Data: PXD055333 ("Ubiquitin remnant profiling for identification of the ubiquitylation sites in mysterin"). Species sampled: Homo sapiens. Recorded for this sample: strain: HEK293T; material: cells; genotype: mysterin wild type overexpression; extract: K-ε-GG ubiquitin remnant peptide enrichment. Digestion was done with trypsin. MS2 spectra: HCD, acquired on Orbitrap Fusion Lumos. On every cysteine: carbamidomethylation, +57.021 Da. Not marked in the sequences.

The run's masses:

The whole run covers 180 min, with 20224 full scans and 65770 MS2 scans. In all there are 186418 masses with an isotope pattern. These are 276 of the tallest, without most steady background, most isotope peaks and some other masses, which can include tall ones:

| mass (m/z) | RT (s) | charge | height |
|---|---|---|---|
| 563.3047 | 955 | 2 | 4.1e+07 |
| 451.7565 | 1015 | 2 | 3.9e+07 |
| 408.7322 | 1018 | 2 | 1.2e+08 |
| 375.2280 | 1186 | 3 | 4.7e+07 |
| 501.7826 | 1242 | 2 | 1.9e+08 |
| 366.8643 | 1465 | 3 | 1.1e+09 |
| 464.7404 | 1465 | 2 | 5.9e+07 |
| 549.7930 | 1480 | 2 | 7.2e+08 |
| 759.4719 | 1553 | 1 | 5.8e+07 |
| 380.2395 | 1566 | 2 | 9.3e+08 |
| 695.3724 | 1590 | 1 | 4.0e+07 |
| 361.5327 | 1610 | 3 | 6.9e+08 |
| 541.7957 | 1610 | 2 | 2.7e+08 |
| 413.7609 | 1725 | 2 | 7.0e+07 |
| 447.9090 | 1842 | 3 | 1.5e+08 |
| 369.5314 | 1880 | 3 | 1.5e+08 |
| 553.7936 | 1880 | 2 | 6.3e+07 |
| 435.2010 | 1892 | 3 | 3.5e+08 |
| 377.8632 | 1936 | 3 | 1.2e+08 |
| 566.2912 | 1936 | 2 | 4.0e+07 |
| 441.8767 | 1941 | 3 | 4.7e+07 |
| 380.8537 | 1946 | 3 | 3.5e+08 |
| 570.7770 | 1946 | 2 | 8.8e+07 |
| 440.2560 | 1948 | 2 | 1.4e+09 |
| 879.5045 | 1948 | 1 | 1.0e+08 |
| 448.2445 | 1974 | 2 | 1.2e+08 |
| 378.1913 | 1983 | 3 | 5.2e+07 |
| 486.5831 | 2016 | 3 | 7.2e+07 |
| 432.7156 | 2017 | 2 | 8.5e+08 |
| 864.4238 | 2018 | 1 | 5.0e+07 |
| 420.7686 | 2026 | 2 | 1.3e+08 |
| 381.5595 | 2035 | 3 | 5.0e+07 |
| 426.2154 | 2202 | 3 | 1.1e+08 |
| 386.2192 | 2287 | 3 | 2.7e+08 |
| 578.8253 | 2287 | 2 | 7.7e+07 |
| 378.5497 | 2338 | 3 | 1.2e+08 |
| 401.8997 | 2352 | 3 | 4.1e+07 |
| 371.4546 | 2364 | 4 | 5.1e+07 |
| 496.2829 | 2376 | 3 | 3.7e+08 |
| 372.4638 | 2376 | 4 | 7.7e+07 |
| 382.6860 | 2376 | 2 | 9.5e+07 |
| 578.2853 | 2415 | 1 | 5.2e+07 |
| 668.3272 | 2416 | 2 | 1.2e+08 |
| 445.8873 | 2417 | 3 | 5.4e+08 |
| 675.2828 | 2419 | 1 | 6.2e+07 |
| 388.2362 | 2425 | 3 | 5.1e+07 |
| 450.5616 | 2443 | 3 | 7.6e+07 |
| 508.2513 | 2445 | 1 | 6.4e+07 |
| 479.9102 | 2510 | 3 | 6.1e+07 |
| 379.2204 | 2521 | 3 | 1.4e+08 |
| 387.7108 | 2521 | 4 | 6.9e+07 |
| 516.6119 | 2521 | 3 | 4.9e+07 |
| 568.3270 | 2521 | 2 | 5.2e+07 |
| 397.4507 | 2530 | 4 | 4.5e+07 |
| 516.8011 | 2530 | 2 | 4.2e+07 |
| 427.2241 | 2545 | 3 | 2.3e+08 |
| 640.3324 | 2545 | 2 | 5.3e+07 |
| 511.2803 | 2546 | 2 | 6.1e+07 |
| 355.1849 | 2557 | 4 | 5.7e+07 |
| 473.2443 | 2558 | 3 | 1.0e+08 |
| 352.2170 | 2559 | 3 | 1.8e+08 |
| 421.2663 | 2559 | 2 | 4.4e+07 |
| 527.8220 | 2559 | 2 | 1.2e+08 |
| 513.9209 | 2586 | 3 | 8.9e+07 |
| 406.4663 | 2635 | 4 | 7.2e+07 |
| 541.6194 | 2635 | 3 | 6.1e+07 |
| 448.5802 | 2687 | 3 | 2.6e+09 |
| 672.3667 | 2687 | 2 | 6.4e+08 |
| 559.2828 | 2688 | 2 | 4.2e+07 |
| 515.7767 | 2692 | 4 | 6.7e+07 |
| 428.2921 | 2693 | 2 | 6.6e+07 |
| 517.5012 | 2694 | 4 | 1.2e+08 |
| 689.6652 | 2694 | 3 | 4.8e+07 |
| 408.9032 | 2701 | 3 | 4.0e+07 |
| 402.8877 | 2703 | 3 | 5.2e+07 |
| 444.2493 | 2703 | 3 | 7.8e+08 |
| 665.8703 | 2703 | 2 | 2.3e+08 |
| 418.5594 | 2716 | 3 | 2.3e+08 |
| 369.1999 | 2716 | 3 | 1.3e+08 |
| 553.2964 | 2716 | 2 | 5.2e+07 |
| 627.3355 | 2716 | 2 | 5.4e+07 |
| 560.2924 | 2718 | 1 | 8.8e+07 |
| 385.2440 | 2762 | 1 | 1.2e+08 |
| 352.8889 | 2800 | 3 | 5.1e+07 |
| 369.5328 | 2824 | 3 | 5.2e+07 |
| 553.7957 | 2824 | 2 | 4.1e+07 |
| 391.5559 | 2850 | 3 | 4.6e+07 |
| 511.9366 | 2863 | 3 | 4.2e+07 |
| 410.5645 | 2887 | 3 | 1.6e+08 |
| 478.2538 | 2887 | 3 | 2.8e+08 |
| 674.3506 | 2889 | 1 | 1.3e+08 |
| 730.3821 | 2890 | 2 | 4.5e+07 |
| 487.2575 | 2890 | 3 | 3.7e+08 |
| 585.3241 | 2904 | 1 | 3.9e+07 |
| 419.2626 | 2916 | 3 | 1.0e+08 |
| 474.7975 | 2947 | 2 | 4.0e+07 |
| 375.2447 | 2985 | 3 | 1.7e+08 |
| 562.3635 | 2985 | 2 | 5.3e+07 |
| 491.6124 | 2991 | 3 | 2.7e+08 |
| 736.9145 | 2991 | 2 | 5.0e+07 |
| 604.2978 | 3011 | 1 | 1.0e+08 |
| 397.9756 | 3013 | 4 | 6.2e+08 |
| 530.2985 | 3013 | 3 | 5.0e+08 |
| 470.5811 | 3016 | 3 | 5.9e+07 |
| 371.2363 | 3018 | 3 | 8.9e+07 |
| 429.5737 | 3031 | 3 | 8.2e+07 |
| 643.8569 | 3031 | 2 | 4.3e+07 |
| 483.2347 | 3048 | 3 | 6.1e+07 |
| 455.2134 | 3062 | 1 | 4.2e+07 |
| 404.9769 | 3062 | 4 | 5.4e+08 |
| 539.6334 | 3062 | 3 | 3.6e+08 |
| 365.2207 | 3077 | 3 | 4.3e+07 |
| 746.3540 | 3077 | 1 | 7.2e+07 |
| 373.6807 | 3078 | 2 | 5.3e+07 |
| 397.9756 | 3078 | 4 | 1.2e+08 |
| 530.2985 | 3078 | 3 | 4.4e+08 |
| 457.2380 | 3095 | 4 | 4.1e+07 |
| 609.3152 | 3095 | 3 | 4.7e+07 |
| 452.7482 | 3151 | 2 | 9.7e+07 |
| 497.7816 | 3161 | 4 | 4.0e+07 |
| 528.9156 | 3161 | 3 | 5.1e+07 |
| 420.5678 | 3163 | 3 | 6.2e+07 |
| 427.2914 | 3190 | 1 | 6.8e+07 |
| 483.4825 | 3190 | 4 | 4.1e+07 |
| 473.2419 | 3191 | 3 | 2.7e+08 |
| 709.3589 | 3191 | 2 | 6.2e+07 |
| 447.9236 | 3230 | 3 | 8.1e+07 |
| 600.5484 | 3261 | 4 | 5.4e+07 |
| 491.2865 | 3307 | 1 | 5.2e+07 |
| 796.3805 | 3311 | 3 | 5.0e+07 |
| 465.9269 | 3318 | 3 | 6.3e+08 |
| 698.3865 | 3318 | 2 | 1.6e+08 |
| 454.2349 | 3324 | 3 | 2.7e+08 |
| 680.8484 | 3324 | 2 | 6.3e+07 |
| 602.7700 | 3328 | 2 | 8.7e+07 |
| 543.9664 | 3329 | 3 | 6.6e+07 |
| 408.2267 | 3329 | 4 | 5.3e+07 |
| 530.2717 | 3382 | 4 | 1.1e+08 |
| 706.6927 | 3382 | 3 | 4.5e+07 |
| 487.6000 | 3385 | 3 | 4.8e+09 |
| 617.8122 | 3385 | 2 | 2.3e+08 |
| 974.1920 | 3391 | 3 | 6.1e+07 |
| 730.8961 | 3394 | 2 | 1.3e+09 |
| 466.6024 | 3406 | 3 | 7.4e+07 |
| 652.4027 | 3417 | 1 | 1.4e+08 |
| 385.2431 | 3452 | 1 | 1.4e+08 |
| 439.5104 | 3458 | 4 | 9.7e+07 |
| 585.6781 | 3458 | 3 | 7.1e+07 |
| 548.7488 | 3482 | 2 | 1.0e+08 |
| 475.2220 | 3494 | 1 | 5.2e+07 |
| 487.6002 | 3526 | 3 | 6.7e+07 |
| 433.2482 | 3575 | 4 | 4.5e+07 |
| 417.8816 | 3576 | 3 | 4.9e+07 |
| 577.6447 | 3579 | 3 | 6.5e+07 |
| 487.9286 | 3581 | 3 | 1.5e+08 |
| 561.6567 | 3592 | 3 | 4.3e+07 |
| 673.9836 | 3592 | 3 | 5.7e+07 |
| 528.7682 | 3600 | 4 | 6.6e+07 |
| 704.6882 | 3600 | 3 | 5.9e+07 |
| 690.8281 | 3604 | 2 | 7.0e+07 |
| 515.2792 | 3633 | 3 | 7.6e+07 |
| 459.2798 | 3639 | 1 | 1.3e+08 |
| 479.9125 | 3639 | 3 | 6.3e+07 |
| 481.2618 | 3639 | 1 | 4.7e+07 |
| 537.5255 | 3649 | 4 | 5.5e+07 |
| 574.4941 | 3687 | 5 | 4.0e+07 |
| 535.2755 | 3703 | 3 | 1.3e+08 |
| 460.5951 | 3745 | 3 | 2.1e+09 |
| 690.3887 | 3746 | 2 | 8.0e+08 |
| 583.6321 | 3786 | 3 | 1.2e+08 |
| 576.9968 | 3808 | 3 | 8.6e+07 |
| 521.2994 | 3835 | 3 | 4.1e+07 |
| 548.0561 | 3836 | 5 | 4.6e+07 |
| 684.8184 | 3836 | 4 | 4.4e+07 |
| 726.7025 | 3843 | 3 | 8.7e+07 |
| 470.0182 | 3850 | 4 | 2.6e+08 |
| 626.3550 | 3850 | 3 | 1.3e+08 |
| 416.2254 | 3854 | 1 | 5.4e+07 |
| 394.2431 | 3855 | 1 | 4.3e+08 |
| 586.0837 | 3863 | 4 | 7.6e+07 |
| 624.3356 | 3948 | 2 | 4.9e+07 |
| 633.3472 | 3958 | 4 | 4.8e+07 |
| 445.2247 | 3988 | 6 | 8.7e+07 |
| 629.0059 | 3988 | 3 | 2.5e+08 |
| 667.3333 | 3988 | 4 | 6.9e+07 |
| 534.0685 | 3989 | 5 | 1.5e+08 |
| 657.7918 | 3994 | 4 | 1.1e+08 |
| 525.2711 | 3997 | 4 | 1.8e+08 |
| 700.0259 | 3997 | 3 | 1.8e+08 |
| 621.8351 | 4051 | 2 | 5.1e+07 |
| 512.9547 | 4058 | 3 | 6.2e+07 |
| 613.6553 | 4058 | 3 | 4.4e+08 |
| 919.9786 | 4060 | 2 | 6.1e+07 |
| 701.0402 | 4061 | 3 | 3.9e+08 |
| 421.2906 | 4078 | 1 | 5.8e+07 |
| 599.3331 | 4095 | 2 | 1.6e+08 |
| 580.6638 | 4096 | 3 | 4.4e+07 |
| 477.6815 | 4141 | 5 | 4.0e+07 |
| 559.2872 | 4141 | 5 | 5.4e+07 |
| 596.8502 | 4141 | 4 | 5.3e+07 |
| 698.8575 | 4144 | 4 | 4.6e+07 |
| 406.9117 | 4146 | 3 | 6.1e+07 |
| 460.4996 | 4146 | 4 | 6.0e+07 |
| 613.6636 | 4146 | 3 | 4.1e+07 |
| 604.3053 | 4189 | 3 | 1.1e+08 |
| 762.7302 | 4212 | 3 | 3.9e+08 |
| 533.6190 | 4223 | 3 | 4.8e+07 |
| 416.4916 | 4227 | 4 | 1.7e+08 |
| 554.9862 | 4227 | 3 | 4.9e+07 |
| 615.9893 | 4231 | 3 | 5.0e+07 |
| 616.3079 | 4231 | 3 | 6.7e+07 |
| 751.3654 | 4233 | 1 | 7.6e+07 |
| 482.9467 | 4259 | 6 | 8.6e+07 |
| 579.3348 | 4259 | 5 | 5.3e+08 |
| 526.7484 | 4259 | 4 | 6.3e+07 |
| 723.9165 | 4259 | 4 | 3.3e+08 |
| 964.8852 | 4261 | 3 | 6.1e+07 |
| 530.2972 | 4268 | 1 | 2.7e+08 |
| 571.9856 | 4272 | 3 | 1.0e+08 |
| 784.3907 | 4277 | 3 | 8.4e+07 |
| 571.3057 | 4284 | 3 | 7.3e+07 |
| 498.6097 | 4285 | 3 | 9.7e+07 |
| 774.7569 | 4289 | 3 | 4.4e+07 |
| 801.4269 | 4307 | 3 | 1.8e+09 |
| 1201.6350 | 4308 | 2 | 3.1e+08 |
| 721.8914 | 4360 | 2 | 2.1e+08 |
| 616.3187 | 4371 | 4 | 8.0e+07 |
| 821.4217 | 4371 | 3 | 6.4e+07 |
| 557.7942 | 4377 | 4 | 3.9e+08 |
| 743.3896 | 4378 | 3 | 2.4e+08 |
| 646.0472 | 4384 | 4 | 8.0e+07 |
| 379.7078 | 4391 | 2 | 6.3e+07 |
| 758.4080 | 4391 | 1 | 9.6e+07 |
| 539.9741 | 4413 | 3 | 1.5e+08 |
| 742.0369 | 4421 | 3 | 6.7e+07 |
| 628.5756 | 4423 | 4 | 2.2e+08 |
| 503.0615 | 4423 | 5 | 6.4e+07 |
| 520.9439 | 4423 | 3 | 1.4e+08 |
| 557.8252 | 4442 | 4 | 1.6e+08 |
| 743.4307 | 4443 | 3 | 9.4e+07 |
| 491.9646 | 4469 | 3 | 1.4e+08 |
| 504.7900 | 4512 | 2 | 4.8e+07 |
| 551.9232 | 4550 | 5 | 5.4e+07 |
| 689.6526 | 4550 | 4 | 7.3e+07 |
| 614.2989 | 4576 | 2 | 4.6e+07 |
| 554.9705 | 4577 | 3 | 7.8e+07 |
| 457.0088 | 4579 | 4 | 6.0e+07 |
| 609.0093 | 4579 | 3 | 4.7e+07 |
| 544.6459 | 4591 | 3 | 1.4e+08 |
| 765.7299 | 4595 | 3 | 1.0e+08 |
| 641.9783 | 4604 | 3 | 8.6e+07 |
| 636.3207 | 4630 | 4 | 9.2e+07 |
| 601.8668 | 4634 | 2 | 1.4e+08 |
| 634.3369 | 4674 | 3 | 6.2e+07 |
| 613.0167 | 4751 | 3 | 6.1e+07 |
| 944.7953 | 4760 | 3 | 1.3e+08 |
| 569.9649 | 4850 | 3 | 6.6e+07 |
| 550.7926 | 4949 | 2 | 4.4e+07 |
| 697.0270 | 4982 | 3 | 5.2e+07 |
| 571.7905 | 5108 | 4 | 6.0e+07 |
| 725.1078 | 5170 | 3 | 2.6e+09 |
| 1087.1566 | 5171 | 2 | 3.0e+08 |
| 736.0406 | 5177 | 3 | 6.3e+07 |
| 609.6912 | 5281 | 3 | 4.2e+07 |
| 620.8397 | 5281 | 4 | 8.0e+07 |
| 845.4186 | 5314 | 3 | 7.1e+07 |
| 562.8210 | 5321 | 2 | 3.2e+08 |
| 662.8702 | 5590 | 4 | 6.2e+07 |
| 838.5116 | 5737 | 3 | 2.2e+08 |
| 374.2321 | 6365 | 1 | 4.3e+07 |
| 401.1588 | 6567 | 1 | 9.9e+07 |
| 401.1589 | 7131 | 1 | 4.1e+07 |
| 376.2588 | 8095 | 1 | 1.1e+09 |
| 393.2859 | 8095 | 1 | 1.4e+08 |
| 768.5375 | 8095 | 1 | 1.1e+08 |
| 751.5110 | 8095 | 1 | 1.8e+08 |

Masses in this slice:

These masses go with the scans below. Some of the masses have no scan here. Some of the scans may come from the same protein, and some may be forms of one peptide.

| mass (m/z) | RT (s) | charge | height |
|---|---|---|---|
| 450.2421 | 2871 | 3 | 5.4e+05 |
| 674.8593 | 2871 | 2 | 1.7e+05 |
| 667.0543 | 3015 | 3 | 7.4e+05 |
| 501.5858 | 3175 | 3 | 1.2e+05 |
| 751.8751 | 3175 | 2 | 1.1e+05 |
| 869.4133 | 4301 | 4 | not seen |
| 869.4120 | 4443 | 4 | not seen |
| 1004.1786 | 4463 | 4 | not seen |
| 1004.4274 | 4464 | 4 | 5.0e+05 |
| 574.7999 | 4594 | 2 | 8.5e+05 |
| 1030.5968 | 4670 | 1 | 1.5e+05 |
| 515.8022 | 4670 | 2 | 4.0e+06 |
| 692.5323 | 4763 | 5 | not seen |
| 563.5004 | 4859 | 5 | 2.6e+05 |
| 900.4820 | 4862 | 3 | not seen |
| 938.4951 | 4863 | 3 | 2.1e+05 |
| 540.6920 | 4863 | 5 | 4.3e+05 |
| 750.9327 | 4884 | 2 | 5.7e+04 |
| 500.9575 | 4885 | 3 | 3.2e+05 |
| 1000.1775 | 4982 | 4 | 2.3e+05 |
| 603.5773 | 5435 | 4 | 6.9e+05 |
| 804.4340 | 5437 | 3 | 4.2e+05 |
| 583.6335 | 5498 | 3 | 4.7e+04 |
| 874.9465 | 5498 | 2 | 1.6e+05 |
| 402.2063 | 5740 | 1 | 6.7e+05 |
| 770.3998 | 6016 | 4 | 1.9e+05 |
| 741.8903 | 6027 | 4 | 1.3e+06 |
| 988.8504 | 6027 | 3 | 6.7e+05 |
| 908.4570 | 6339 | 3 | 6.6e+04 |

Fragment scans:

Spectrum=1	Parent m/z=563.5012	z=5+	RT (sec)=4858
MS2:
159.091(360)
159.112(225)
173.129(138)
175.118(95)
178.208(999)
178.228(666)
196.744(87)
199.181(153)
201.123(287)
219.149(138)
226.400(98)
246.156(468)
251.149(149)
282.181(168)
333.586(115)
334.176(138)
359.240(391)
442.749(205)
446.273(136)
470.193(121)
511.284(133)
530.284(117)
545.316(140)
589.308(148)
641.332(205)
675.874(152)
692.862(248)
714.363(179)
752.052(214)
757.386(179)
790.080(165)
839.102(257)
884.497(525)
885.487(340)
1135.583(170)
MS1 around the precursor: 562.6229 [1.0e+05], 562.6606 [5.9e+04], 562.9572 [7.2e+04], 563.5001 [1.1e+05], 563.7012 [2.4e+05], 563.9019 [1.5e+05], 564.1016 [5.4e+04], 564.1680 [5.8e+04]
Best match: LSVFLK[GG]K[GG]QEESQFHPLEWLAR 0.35; none of these 0.65
Protein: E3 ubiquitin-protein ligase RNF213 (RNF213, Q63HN8), if the peptide is right
Peak identities:
y1	175.12
y2	246.16
y3	359.24
y4	545.32
y7	884.50
y7 2+	442.75
y8 2+	511.28
y16 3+	752.05
b2	201.12
b3-H2O	282.18
a2	173.13
int. SVF	334.18
immonium W	159.09

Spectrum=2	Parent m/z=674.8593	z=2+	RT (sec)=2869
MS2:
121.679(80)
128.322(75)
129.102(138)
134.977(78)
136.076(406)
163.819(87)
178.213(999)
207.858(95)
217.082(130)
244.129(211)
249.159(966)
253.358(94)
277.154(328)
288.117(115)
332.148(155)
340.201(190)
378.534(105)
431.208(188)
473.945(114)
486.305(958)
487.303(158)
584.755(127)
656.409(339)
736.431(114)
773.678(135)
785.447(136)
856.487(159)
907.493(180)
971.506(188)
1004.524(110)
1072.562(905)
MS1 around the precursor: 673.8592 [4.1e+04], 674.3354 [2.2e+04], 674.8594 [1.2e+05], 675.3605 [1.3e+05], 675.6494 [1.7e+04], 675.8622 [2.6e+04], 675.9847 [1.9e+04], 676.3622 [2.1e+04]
Best match: YITDAEGLPK[GG]K 0.95
Protein: E3 ubiquitin-protein ligase RNF213 (RNF213, Q63HN8)
Peak identities:
y3	486.31
y5	656.41
y6	785.45
y7	856.49
y8	971.51
y9	1072.56
b2	277.15
y1-H2O	129.10
a2	249.16
int. TD	217.08
int. TDA	288.12
immonium Y	136.08

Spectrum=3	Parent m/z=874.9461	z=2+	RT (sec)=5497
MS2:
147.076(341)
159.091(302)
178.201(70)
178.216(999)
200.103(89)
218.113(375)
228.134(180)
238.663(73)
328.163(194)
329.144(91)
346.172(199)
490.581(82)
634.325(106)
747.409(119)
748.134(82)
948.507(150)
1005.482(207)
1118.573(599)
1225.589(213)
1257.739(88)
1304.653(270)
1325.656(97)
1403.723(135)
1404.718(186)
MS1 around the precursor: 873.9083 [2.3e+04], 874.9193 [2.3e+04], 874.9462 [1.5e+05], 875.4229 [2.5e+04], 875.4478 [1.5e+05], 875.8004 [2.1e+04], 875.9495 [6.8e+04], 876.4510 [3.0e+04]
Best match: IK[GG]DYLEELWVQAQ 0.99
Protein: E3 ubiquitin-protein ligase RNF213 (RNF213, Q63HN8)
Peak identities:
y1	147.08
y2	218.11
y3	346.17
b4	634.33
b5	747.41
b7	1005.48
b8	1118.57
b9	1304.65
b10	1403.72
y2-H2O	200.10
y3-H2O	328.16
y3-NH3	329.14
int. VQ	228.13
immonium W	159.09
b10 iso1	1404.72

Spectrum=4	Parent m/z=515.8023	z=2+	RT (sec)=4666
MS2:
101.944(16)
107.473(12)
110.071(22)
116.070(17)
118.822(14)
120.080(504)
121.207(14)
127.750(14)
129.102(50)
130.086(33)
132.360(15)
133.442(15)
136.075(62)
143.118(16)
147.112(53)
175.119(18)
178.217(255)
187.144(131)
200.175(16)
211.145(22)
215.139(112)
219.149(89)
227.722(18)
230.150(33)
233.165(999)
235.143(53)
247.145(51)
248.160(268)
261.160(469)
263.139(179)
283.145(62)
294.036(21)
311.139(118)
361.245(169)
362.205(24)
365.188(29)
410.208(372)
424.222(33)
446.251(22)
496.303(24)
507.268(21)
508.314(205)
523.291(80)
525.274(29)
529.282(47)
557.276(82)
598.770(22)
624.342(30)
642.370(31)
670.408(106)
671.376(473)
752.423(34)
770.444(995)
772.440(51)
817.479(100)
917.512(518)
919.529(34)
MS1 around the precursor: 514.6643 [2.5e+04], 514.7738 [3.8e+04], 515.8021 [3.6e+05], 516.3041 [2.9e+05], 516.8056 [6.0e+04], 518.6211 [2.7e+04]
Best match: IFVYFITK 0.99
Protein: E3 ubiquitin-protein ligase RNF213 (RNF213, Q63HN8)
Peak identities:
y1	147.11
y2	248.16
y3	361.25
y4	508.31
y5	671.38
y6	770.44
y7	917.51
b2	261.16
b4	523.29
y1-H2O	129.10
y1-NH3	130.09
y2-H2O	230.15
a2	233.17
int. IT-CO	187.14
int. IT	215.14
int. FV-CO	219.15
int. VY-CO	235.14
int. FV	247.15
int. VY	263.14
int. YF-CO	283.15
int. YF	311.14
int. FIT	362.21
int. FVY	410.21
int. YFI	424.22
int. YFIT	525.27
int. FVYF	557.28
immonium F	120.08
immonium Y	136.08

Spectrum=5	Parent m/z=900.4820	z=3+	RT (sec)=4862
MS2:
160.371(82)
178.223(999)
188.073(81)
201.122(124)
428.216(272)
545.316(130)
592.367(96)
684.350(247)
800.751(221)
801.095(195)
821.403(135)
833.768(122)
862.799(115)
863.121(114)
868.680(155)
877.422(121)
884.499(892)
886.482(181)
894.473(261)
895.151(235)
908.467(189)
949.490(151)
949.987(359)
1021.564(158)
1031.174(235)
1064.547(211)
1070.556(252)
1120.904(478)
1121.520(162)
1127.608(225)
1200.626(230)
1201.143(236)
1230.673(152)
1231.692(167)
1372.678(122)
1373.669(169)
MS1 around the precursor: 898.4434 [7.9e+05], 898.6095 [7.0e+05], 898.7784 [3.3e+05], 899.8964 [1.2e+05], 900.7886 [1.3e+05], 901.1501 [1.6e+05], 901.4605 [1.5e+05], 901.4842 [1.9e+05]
Best match: LSVFLK[GG]KQEESQFHPLEWLAR 0.75; LSVFLKK[GG]QEESQFHPLEWLAR 0.15
These differ only in where the modification sits.
Protein: E3 ubiquitin-protein ligase RNF213 (RNF213, Q63HN8)
Peak identities for the first candidate:
y4	545.32
y7	884.50
y8	1021.56
y13 2+	821.40
y15 2+	949.49
y16 2+	1070.56
y18 2+	1200.63
y18 3+	800.75
b2	201.12
b14 2+	908.47
prec-H2O 3+	894.47

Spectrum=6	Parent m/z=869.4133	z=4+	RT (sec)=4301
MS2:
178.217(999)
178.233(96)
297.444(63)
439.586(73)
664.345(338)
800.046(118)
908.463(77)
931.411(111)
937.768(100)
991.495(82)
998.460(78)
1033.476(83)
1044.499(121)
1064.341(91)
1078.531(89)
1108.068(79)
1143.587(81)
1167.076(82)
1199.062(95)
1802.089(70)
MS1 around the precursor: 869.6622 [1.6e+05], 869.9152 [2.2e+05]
Best match: HK[GG]GEMAYIVVQNHM[Oxidation]NLSENASNNVPFSWK 0.60; none of these 0.40
Protein: E3 ubiquitin-protein ligase RNF213 (RNF213, Q63HN8), if the peptide is right
Peak identities:
y5	664.35
y8	991.50
y9	1078.53
b7	931.41
b8	1044.50
b20 2+	1199.06
b24 3+	937.77
b17-NH3 2+	1033.48

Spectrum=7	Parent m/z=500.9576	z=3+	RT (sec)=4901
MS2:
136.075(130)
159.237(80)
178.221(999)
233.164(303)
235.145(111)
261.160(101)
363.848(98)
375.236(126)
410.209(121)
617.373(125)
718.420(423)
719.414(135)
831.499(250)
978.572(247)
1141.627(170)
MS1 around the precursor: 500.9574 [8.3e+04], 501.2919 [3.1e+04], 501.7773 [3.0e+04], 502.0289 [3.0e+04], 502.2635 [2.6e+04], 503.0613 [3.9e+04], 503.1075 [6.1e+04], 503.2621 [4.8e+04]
Relative to scan 4, this peptide measures about 470.26 Da heavier. The peaks in common include scan 4's b2. Moved by the same mass: that scan's y1 to 617.37 (y4 here), y2 to 718.42 (y5 here), y3 to 831.50 (y6 here), y4 to 978.57 (y7 here), y5 to 1141.63 (y8 here).
Best match: IFVYFITK[GG]LSR 0.99
Protein: E3 ubiquitin-protein ligase RNF213 (RNF213, Q63HN8)
Peak identities:
y3	375.24
y4	617.37
y5	718.42
y6	831.50
y7	978.57
y8	1141.63
b2	261.16
a2	233.16
int. FVY	410.21
immonium Y	136.08

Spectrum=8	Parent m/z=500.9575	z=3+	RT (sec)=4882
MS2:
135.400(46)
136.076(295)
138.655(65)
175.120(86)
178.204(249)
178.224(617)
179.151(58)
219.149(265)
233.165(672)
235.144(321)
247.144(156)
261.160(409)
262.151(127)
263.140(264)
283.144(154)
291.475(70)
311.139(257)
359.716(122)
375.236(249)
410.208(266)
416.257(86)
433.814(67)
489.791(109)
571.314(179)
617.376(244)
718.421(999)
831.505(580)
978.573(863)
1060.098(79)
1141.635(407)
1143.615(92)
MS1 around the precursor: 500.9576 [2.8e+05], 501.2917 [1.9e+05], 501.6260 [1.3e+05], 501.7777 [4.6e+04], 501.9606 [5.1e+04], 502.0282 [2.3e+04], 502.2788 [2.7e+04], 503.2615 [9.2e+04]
Same precursor as scan 7 and at about the same time. Recurring here: scan 7's b2, y3, y4, y5, y6, y7 and y8.
Best match: IFVYFITK[GG]LSR 0.99
Protein: E3 ubiquitin-protein ligase RNF213 (RNF213, Q63HN8)
Peak identities:
y1	175.12
y2	262.15
y3	375.24
y4	617.38
y5	718.42
y5 2+	359.72
y6	831.51
y6 2+	416.26
y7	978.57
y7 2+	489.79
y8	1141.64
b2	261.16
a2	233.17
int. FV-CO	219.15
int. VY-CO	235.14
int. FV	247.14
int. VY	263.14
int. YF-CO	283.14
int. YF	311.14
int. FVY	410.21
immonium Y	136.08

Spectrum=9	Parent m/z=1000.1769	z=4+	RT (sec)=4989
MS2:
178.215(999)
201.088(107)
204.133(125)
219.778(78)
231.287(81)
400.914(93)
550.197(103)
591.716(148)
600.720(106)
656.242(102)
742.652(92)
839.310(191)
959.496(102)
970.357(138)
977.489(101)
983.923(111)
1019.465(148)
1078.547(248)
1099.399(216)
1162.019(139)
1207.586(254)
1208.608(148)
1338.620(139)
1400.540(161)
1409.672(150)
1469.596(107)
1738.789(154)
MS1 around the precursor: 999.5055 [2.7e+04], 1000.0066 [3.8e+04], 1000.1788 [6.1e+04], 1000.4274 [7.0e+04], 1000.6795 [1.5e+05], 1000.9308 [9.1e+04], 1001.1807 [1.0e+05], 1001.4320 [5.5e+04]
Best match: AEDGHEEAMETEASTSGEVAEVAEEAMETESSEK[GG]VGK 0.90
Protein: E3 ubiquitin-protein ligase RNF213 (RNF213, Q63HN8)
Peak identities:
y2	204.13
y8	977.49
y9	1078.55
y10	1207.59
y11	1338.62
y12	1409.67
y15	1738.79
y18 2+	1019.47
y21 2+	1162.02
b2	201.09
b8	839.31
b9	970.36
b10	1099.40
b10 2+	550.20
b11 2+	600.72
b13	1400.54
y8-H2O	959.50
b11-H2O 2+	591.72
b12-H2O 2+	656.24

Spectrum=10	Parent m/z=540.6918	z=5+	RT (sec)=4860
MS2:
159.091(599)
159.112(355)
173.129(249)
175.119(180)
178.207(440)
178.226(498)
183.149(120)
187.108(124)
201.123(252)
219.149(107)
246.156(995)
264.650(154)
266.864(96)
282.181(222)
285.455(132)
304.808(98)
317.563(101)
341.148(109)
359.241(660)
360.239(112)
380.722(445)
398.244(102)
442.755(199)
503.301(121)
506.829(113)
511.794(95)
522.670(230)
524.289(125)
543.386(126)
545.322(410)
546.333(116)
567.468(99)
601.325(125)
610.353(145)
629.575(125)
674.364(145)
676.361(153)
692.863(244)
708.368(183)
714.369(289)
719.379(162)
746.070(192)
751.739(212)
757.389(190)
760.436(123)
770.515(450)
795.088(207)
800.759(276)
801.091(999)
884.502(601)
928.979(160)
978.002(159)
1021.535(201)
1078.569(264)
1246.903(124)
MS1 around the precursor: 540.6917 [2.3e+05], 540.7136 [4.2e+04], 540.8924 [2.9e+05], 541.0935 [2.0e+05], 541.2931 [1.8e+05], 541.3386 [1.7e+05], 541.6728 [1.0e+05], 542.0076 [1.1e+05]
Best match: LSVFLK[GG]KQEESQFHPLEWLAR 0.45; LSVFLKK[GG]QEESQFHPLEWLAR 0.45
These differ only in where the modification sits.
Protein: E3 ubiquitin-protein ligase RNF213 (RNF213, Q63HN8)
Peak identities for the first candidate:
y1	175.12
y2	246.16
y3	359.24
y4	545.32
y5	674.36
y7	884.50
y7 2+	442.76
y17 3+	751.74
y18 3+	800.76
b2	201.12
y4-NH3 2+	264.65
b3-H2O	282.18
a2	173.13
int. FLK[GG]	503.30
immonium W	159.09

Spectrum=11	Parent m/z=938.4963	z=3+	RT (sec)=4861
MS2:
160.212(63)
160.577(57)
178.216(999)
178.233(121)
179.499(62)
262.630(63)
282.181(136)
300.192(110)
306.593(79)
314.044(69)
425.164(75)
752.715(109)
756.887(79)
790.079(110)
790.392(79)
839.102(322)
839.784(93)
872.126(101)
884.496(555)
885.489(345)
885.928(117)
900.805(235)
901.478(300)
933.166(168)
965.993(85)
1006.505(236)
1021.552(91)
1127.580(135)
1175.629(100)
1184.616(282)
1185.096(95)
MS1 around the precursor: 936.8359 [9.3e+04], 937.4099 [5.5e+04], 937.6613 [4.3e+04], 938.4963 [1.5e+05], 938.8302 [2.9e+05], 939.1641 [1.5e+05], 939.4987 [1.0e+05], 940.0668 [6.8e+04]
Best match: LSVFLK[GG]K[GG]QEESQFHPLEWLAR 0.40; none of these 0.60
Protein: E3 ubiquitin-protein ligase RNF213 (RNF213, Q63HN8), if the peptide is right
Peak identities:
y7	884.50
y8	1021.55
y12 2+	756.89
y15 2+	1006.51
y16 2+	1127.58
y20 3+	900.81
b3	300.19
b3-H2O	282.18

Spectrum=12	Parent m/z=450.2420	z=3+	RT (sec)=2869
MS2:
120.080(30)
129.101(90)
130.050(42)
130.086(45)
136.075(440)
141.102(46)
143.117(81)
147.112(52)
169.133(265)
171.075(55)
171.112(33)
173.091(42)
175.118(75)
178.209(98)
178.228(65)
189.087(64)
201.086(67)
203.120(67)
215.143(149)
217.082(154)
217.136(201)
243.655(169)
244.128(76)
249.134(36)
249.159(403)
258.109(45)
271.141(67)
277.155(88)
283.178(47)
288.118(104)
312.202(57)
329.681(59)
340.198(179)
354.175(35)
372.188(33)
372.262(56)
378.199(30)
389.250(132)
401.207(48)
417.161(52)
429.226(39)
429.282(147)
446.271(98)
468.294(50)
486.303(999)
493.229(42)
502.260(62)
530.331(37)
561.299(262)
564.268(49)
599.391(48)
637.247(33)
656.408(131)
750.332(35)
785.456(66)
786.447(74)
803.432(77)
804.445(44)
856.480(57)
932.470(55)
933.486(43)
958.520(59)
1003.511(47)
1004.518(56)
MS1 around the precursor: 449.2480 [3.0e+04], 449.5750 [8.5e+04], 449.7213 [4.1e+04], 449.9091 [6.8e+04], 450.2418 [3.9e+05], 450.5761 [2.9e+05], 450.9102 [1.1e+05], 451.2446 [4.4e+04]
The same neutral mass as scan 2, at another charge and at about the same time. Shared peaks include scan 2's b2, y3, y5, y6 and y7.
Best match: YITDAEGLPK[GG]K 0.99
Protein: E3 ubiquitin-protein ligase RNF213 (RNF213, Q63HN8)
Peak identities:
y1	147.11
y2	389.25
y3	486.30
y3 2+	243.66
y4	599.39
y5	656.41
y6	785.46
y7	856.48
b2	277.16
b3	378.20
b4	493.23
b5	564.27
b7	750.33
y1-H2O	129.10
y1-NH3	130.09
y3-H2O	468.29
a2	249.16
int. GL-CO	143.12
int. GL	171.11
int. AE-CO	173.09
int. TD-CO	189.09
int. AE	201.09
int. TD	217.08
int. AEG	258.11
int. TDA	288.12
int. PK[GG]-CO	312.20
int. PK[GG]	340.20
int. TDAE	417.16
immonium Y	136.08

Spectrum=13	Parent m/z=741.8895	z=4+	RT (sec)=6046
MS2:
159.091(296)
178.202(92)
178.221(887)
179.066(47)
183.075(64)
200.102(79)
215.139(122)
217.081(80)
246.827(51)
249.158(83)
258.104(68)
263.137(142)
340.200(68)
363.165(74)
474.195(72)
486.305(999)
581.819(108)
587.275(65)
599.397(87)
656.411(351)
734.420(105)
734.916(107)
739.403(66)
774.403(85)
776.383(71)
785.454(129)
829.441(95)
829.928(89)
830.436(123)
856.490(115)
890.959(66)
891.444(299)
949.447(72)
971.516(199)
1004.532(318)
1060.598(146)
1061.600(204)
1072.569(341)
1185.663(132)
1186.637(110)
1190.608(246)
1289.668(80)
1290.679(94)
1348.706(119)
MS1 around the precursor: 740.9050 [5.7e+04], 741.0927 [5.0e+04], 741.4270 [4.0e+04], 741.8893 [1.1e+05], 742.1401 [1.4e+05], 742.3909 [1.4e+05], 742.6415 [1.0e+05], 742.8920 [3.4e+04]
Against scan 12, this peptide measures about 1615.82 Da heavier. Recurring here: scan 12's y3, y4, y5, y6 and y7.
Best match: IKDYLEELWVQAQYITDAEGLPK[GG]K 0.98
Protein: E3 ubiquitin-protein ligase RNF213 (RNF213, Q63HN8)
Peak identities:
y3	486.31
y4	599.40
y5	656.41
y6	785.45
y7	856.49
y8	971.52
y9	1072.57
y10	1185.66
y11	1348.71
y13 2+	774.40
b7	891.44
b8	1004.53
b9	1190.61
b10	1289.67
y14-H2O 2+	829.44
y14-NH3 2+	829.93
int. QA	200.10
int. IT	215.14
int. TD	217.08
int. PK[GG]	340.20
int. AQY	363.17
immonium W	159.09
y14-NH3 2+ iso1	830.44
b10 iso1	1290.68

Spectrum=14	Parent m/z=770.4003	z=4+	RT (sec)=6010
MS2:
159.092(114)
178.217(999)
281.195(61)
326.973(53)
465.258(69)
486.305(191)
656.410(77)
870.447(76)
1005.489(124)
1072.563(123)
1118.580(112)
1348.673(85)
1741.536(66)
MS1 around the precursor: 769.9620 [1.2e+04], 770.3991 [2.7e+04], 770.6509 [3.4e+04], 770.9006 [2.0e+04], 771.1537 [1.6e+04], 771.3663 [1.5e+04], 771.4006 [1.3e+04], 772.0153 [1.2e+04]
Best match: IK[GG]DYLEELWVQAQYITDAEGLPK[GG]K 0.25; none of these 0.75
Protein: E3 ubiquitin-protein ligase RNF213 (RNF213, Q63HN8), if the peptide is right
Peak identities:
y3	486.31
y5	656.41
y9	1072.56
b7	1005.49
b8	1118.58
immonium W	159.09

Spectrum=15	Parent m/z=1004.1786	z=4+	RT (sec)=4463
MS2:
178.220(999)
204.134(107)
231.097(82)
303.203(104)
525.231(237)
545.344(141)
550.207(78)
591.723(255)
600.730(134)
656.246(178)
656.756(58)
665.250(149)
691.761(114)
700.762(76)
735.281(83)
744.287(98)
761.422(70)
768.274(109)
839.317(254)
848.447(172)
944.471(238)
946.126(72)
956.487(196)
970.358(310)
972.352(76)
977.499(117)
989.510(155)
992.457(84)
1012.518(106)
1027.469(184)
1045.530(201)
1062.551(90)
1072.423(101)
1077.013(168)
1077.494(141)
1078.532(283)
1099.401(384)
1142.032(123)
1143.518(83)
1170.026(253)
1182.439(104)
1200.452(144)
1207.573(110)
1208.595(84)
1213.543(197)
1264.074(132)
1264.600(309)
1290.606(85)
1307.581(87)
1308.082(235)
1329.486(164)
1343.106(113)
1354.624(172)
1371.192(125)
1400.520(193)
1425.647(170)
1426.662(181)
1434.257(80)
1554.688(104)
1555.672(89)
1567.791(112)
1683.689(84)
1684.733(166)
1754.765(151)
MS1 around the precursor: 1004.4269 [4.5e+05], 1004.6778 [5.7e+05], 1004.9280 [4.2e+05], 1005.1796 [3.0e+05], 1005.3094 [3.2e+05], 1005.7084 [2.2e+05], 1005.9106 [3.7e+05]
Relative to scan 9, this peptide measures about 16.01 Da heavier. The peaks in common include that scan's b10, b10 2+, b11 2+, b13, y2, y8, y9 and y10. Shifted by that mass, divided by the ion's charge: that scan's y11 to 1354.62, y15 to 1754.77, y18 2+ to 1027.47, y21 2+ to 1170.03.
Best match: AEDGHEEAMETEASTSGEVAEVAEEAM[Oxidation]ETESSEK[GG]VGK 0.99
Protein: E3 ubiquitin-protein ligase RNF213 (RNF213, Q63HN8)
Peak identities:
y2	204.13
y3	303.20
y4	545.34
y6	761.42
y7	848.45
y8	977.50
y9	1078.53
y10	1207.57
y11	1354.62
y12	1425.65
y13	1554.69
y15	1754.77
y18 2+	1027.47
y19 2+	1077.01
y21 2+	1170.03
y22 2+	1213.54
y23 2+	1264.07
y24 2+	1307.58
y25 2+	1343.11
b7	768.27
b8	839.32
b9	970.36
b10	1099.40
b10 2+	550.21
b11	1200.45
b11 2+	600.73
b12	1329.49
b12 2+	665.25
b13	1400.52
b13 2+	700.76
b14 2+	744.29
b11-H2O	1182.44
b11-H2O 2+	591.72
b12-H2O 2+	656.25
b13-H2O 2+	691.76
b14-H2O 2+	735.28
int. ET	231.10
y24 2+ iso1	1308.08
y12 iso1	1426.66

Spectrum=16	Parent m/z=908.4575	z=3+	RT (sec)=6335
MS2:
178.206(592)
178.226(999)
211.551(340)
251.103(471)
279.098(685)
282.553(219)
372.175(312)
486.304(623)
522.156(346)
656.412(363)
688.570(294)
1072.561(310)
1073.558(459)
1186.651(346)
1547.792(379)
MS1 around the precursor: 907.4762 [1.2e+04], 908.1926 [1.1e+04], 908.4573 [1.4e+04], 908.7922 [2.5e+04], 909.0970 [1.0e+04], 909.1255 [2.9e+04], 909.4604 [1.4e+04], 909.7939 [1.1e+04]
Best match: DYLEELWVQAQYITDAEGLPK[GG]K 0.40; DYLEELWVQAQYITDAEGLPKK[GG] 0.20; none of these 0.40
These differ only in where the modification sits.
Protein: E3 ubiquitin-protein ligase RNF213 (RNF213, Q63HN8), if the peptide is right
Peak identities for the first candidate:
y3	486.30
y5	656.41
y9	1072.56
y13	1547.79
b2	279.10
a2	251.10
int. LEE	372.18

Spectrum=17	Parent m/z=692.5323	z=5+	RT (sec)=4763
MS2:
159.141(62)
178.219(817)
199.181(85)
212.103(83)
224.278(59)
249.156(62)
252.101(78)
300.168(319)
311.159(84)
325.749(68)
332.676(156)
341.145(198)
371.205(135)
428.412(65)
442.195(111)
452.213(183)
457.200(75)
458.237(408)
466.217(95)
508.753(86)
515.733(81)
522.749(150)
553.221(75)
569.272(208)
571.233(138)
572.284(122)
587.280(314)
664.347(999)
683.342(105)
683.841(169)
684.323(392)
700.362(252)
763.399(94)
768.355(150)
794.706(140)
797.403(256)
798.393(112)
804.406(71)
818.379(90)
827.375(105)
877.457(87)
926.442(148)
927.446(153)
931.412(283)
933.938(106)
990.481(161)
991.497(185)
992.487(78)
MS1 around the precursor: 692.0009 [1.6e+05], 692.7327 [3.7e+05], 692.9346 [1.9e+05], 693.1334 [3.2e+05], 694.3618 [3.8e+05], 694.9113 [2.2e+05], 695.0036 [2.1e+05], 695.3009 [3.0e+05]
Best match: HK[GG]GEMAYIVVQNHMNLSENASNNVPFSWK 0.90
Protein: E3 ubiquitin-protein ligase RNF213 (RNF213, Q63HN8)
Peak identities:
y5	664.35
y5 2+	332.68
y7	877.46
y8	991.50
b7	931.41
b8 2+	522.75
b9 2+	572.28
b15 2+	933.94
b16 2+	990.48
b7-H2O 2+	457.20
int. NVPF	458.24

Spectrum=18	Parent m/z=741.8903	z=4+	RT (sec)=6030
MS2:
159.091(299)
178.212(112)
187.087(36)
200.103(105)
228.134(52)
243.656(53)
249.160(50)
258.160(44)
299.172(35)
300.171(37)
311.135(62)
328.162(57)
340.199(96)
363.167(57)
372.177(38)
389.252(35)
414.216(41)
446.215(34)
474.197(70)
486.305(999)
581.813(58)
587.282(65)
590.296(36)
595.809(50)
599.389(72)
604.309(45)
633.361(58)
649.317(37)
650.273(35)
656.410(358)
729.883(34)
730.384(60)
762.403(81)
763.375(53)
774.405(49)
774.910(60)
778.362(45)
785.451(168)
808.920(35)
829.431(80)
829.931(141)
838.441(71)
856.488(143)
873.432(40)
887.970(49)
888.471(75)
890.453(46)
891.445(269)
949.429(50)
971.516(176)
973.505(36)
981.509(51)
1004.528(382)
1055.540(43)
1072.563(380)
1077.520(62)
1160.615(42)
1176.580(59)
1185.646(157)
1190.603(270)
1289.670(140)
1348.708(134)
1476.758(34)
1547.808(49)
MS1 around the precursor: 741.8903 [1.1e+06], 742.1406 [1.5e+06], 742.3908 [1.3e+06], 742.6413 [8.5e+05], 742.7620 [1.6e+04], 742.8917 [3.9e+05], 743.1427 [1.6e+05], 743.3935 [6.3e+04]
The same precursor as scan 13 and at about the same time. Shared peaks include scan 13's y5, y6, y7, y8, y9, y10, y11 and y13 2+.
Best match: IKDYLEELWVQAQYITDAEGLPK[GG]K 0.99
Protein: E3 ubiquitin-protein ligase RNF213 (RNF213, Q63HN8)
Peak identities:
y2	389.25
y3	486.31
y3 2+	243.66
y4	599.39
y5	656.41
y6	785.45
y7	856.49
y8	971.52
y9	1072.56
y10	1185.65
y11	1348.71
y12	1476.76
y13	1547.81
y13 2+	774.41
y14 2+	838.44
y15 2+	887.97
b5	633.36
b6	762.40
b7	891.45
b8	1004.53
b9	1190.60
b9 2+	595.81
b10	1289.67
b13 2+	808.92
b14 2+	890.45
y9-NH3	1055.54
y12-H2O 2+	729.88
y14-H2O 2+	829.43
y14-NH3 2+	829.93
b7-H2O	873.43
int. QA	200.10
int. VQ	228.13
int. VQA	299.17
int. LW	300.17
int. QAQ	328.16
int. PK[GG]	340.20
int. AQY	363.17
int. LEE	372.18
int. WVQ	414.22
immonium W	159.09
y12-H2O 2+ iso1	730.38
y13 2+ iso1	774.91
y15 2+ iso1	888.47

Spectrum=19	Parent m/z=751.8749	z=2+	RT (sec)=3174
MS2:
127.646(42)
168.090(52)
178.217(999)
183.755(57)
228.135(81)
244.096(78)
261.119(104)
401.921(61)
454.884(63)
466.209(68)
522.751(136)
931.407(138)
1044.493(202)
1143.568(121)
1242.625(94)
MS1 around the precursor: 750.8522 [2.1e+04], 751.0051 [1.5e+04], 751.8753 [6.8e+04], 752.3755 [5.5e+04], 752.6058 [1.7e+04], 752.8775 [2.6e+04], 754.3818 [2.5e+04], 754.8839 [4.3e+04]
Best match: HK[GG]GEMAYIVVQN 0.85; none of these 0.15
Protein: E3 ubiquitin-protein ligase RNF213 (RNF213, Q63HN8)
Peak identities:
y2	261.12
b7	931.41
b7 2+	466.21
b8	1044.49
b8 2+	522.75
b9	1143.57
b10	1242.63
y2-NH3	244.10
int. VQ	228.14

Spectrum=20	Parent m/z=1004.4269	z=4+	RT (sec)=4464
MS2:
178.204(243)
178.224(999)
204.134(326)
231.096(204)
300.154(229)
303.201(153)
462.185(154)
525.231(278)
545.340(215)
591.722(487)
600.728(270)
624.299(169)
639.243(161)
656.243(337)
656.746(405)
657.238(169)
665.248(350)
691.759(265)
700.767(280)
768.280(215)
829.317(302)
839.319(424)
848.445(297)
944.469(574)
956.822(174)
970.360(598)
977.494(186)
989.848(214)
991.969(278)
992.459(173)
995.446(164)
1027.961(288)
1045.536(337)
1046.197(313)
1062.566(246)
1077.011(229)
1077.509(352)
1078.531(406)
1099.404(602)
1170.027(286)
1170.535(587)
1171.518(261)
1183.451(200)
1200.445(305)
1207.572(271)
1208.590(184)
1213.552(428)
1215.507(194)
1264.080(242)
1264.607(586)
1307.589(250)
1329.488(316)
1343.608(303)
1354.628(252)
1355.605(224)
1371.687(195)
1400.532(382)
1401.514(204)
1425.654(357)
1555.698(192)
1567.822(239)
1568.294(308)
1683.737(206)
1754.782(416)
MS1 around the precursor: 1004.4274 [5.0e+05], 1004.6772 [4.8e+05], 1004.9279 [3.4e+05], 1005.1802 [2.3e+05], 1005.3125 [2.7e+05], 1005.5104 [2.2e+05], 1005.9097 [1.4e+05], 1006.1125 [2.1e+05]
Best match: AEDGHEEAMETEASTSGEVAEVAEEAM[Oxidation]ETESSEK[GG]VGK with an M+1 precursor 0.99
Protein: E3 ubiquitin-protein ligase RNF213 (RNF213, Q63HN8)
Peak identities:
y2	204.13
y3	303.20
y4	545.34
y7	848.45
y8	977.49
y9	1078.53
y10	1207.57
y11	1354.63
y12	1425.65
y14	1683.74
y15	1754.78
y19 2+	1077.01
y21 2+	1170.03
y22 2+	1213.55
y23 2+	1264.08
y24 2+	1307.59
b6	639.24
b7	768.28
b8	839.32
b9	970.36
b10	1099.40
b11	1200.45
b11 2+	600.73
b12	1329.49
b12 2+	665.25
b13	1400.53
b13 2+	700.77
b11-H2O 2+	591.72
b12-H2O 2+	656.24
b13-H2O 2+	691.76
b16-H2O 2+	829.32
int. ET	231.10
int. EVA	300.15
b12-H2O 2+ iso1	656.75
y19 2+ iso1	1077.51
y21 2+ iso1	1170.54

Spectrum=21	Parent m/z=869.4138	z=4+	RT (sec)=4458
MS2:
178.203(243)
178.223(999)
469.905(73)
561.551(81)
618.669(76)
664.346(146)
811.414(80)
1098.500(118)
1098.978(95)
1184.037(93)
Best match: HK[GG]GEM[Oxidation]AYIVVQNHMNLSENASNNVPFSWK 0.35; HK[GG]GEMAYIVVQNHM[Oxidation]NLSENASNNVPFSWK 0.25; none of these 0.40
These differ only in where the modification sits.
Protein: E3 ubiquitin-protein ligase RNF213 (RNF213, Q63HN8), if the peptide is right
Peak identities for the first candidate:
y5	664.35

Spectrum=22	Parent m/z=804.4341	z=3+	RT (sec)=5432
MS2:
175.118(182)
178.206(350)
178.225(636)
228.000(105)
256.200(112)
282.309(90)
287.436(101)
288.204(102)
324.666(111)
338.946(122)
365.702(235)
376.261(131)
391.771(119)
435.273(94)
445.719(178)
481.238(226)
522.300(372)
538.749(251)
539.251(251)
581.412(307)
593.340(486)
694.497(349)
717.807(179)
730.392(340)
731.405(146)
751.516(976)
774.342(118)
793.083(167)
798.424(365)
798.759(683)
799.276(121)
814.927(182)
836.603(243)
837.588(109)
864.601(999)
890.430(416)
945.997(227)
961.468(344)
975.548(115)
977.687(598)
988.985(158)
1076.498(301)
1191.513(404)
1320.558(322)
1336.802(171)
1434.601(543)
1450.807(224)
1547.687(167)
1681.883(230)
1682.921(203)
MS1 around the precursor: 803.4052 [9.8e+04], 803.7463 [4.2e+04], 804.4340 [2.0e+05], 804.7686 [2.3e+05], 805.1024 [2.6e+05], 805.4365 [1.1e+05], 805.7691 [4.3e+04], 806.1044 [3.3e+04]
Best match: RVVLLLGLLNEDDACHASFLR 0.99
Protein: E3 ubiquitin-protein ligase RNF213 (RNF213, Q63HN8)
Peak identities:
y1	175.12
y2	288.20
y3	435.27
y4	522.30
y5	593.34
y6	730.39
y6 2+	365.70
y7	890.43
y7 2+	445.72
y8	961.47
y8 2+	481.24
y9	1076.50
y9 2+	538.75
y10	1191.51
y11	1320.56
y12	1434.60
y12 2+	717.81
y13	1547.69
y13 2+	774.34
b5	581.41
b6	694.50
b7	751.52
b7 2+	376.26
b8	864.60
b9	977.69
b13	1450.81
b15	1681.88
a8	836.60
prec-H2O 3+	798.42
prec-NH3 3+	798.76
y9 2+ iso1	539.25

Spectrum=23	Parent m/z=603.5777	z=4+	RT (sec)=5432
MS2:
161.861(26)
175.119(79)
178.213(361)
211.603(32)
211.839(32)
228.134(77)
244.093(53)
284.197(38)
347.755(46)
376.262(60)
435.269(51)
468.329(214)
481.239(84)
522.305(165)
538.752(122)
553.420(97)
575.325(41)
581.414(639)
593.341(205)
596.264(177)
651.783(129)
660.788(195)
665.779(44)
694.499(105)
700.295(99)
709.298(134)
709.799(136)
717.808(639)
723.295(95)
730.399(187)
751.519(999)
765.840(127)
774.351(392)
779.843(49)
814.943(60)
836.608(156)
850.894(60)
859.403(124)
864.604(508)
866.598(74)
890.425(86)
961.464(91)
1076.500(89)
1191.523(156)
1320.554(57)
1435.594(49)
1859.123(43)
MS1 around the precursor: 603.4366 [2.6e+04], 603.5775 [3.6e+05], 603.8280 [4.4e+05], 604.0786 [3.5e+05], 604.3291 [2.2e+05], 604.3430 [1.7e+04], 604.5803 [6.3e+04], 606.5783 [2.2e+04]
The same neutral mass as scan 22, in a different charge state and at about the same time. The peaks in common include scan 22's y8, y8 2+, y9, y9 2+, y10, y11, y12 2+ and y13 2+.
Best match: RVVLLLGLLNEDDACHASFLR 0.99
Protein: E3 ubiquitin-protein ligase RNF213 (RNF213, Q63HN8)
Peak identities:
y1	175.12
y3	435.27
y4	522.31
y5	593.34
y6	730.40
y7	890.43
y8	961.46
y8 2+	481.24
y9	1076.50
y9 2+	538.75
y10	1191.52
y10 2+	596.26
y11	1320.55
y11 2+	660.79
y12 2+	717.81
y13 2+	774.35
y15 2+	859.40
b4	468.33
b5	581.41
b6	694.50
b6 2+	347.76
b7	751.52
b7 2+	376.26
b8	864.60
y5-H2O	575.33
y11-H2O 2+	651.78
y12-NH3 2+	709.30
y13-NH3 2+	765.84
y15-NH3 2+	850.89
a5	553.42
a8	836.61
int. LN	228.13
int. NE	244.09
int. LLG	284.20
y12-NH3 2+ iso1	709.80

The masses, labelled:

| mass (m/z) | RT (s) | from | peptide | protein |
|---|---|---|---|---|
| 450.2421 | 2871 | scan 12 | YITDAEGLPK[GG]K | RNF213 |
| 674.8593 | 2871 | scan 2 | YITDAEGLPK[GG]K | RNF213 |
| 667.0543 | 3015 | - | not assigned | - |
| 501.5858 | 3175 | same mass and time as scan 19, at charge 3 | HK[GG]GEMAYIVVQN | RNF213 |
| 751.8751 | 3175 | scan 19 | HK[GG]GEMAYIVVQN | RNF213 |
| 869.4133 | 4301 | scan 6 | HK[GG]GEMAYIVVQNHM[Oxidation]NLSENASNNVPFSWK (uncertain) | RNF213, if the peptide is right |
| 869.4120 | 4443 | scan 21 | HK[GG]GEM[Oxidation]AYIVVQNHMNLSENASNNVPFSWK (only a guess) | RNF213, if the peptide is right |
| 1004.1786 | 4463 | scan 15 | AEDGHEEAMETEASTSGEVAEVAEEAM[Oxidation]ETESSEK[GG]VGK | RNF213 |
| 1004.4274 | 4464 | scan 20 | AEDGHEEAMETEASTSGEVAEVAEEAM[Oxidation]ETESSEK[GG]VGK with an M+1 precursor | RNF213 |
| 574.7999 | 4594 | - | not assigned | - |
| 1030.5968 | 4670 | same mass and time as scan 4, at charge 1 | IFVYFITK | RNF213 |
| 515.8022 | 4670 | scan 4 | IFVYFITK | RNF213 |
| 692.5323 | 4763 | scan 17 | HK[GG]GEMAYIVVQNHMNLSENASNNVPFSWK | RNF213 |
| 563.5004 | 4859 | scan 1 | LSVFLK[GG]K[GG]QEESQFHPLEWLAR (only a guess) | RNF213, if the peptide is right |
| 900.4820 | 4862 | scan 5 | LSVFLK[GG]KQEESQFHPLEWLAR (site uncertain) | RNF213 |
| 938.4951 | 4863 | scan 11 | LSVFLK[GG]K[GG]QEESQFHPLEWLAR (only a guess) | RNF213, if the peptide is right |
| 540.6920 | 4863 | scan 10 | LSVFLK[GG]KQEESQFHPLEWLAR (site uncertain) | RNF213 |
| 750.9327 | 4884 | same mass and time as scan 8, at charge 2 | IFVYFITK[GG]LSR | RNF213 |
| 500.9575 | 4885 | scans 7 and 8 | IFVYFITK[GG]LSR | RNF213 |
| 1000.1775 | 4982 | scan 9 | AEDGHEEAMETEASTSGEVAEVAEEAMETESSEK[GG]VGK | RNF213 |
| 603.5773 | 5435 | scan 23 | RVVLLLGLLNEDDACHASFLR | RNF213 |
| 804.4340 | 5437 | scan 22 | RVVLLLGLLNEDDACHASFLR | RNF213 |
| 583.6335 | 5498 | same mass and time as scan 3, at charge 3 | IK[GG]DYLEELWVQAQ | RNF213 |
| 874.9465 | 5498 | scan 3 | IK[GG]DYLEELWVQAQ | RNF213 |
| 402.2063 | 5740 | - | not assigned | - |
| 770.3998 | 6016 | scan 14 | IK[GG]DYLEELWVQAQYITDAEGLPK[GG]K (only a guess) | RNF213, if the peptide is right |
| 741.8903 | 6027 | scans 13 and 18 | IKDYLEELWVQAQYITDAEGLPK[GG]K | RNF213 |
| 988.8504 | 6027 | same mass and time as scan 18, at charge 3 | IKDYLEELWVQAQYITDAEGLPK[GG]K | RNF213 |
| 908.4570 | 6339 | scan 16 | DYLEELWVQAQYITDAEGLPK[GG]K (only a guess) | RNF213, if the peptide is right |

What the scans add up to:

- Scans 2, 3, 4, 5, 7, 8, 9, 10, 12, 13, 15, 17, 18, 19, 20, 22 and 23: 10 peptides of E3 ubiquitin-protein ligase RNF213 (RNF213, Q63HN8). These scans cover residues 3412-3422, 3481-3517, 3560-3580, 3586-3606 and 3686-3738 of its 5207 residues. Scans 1, 6, 11, 14, 16 and 21 may belong here too.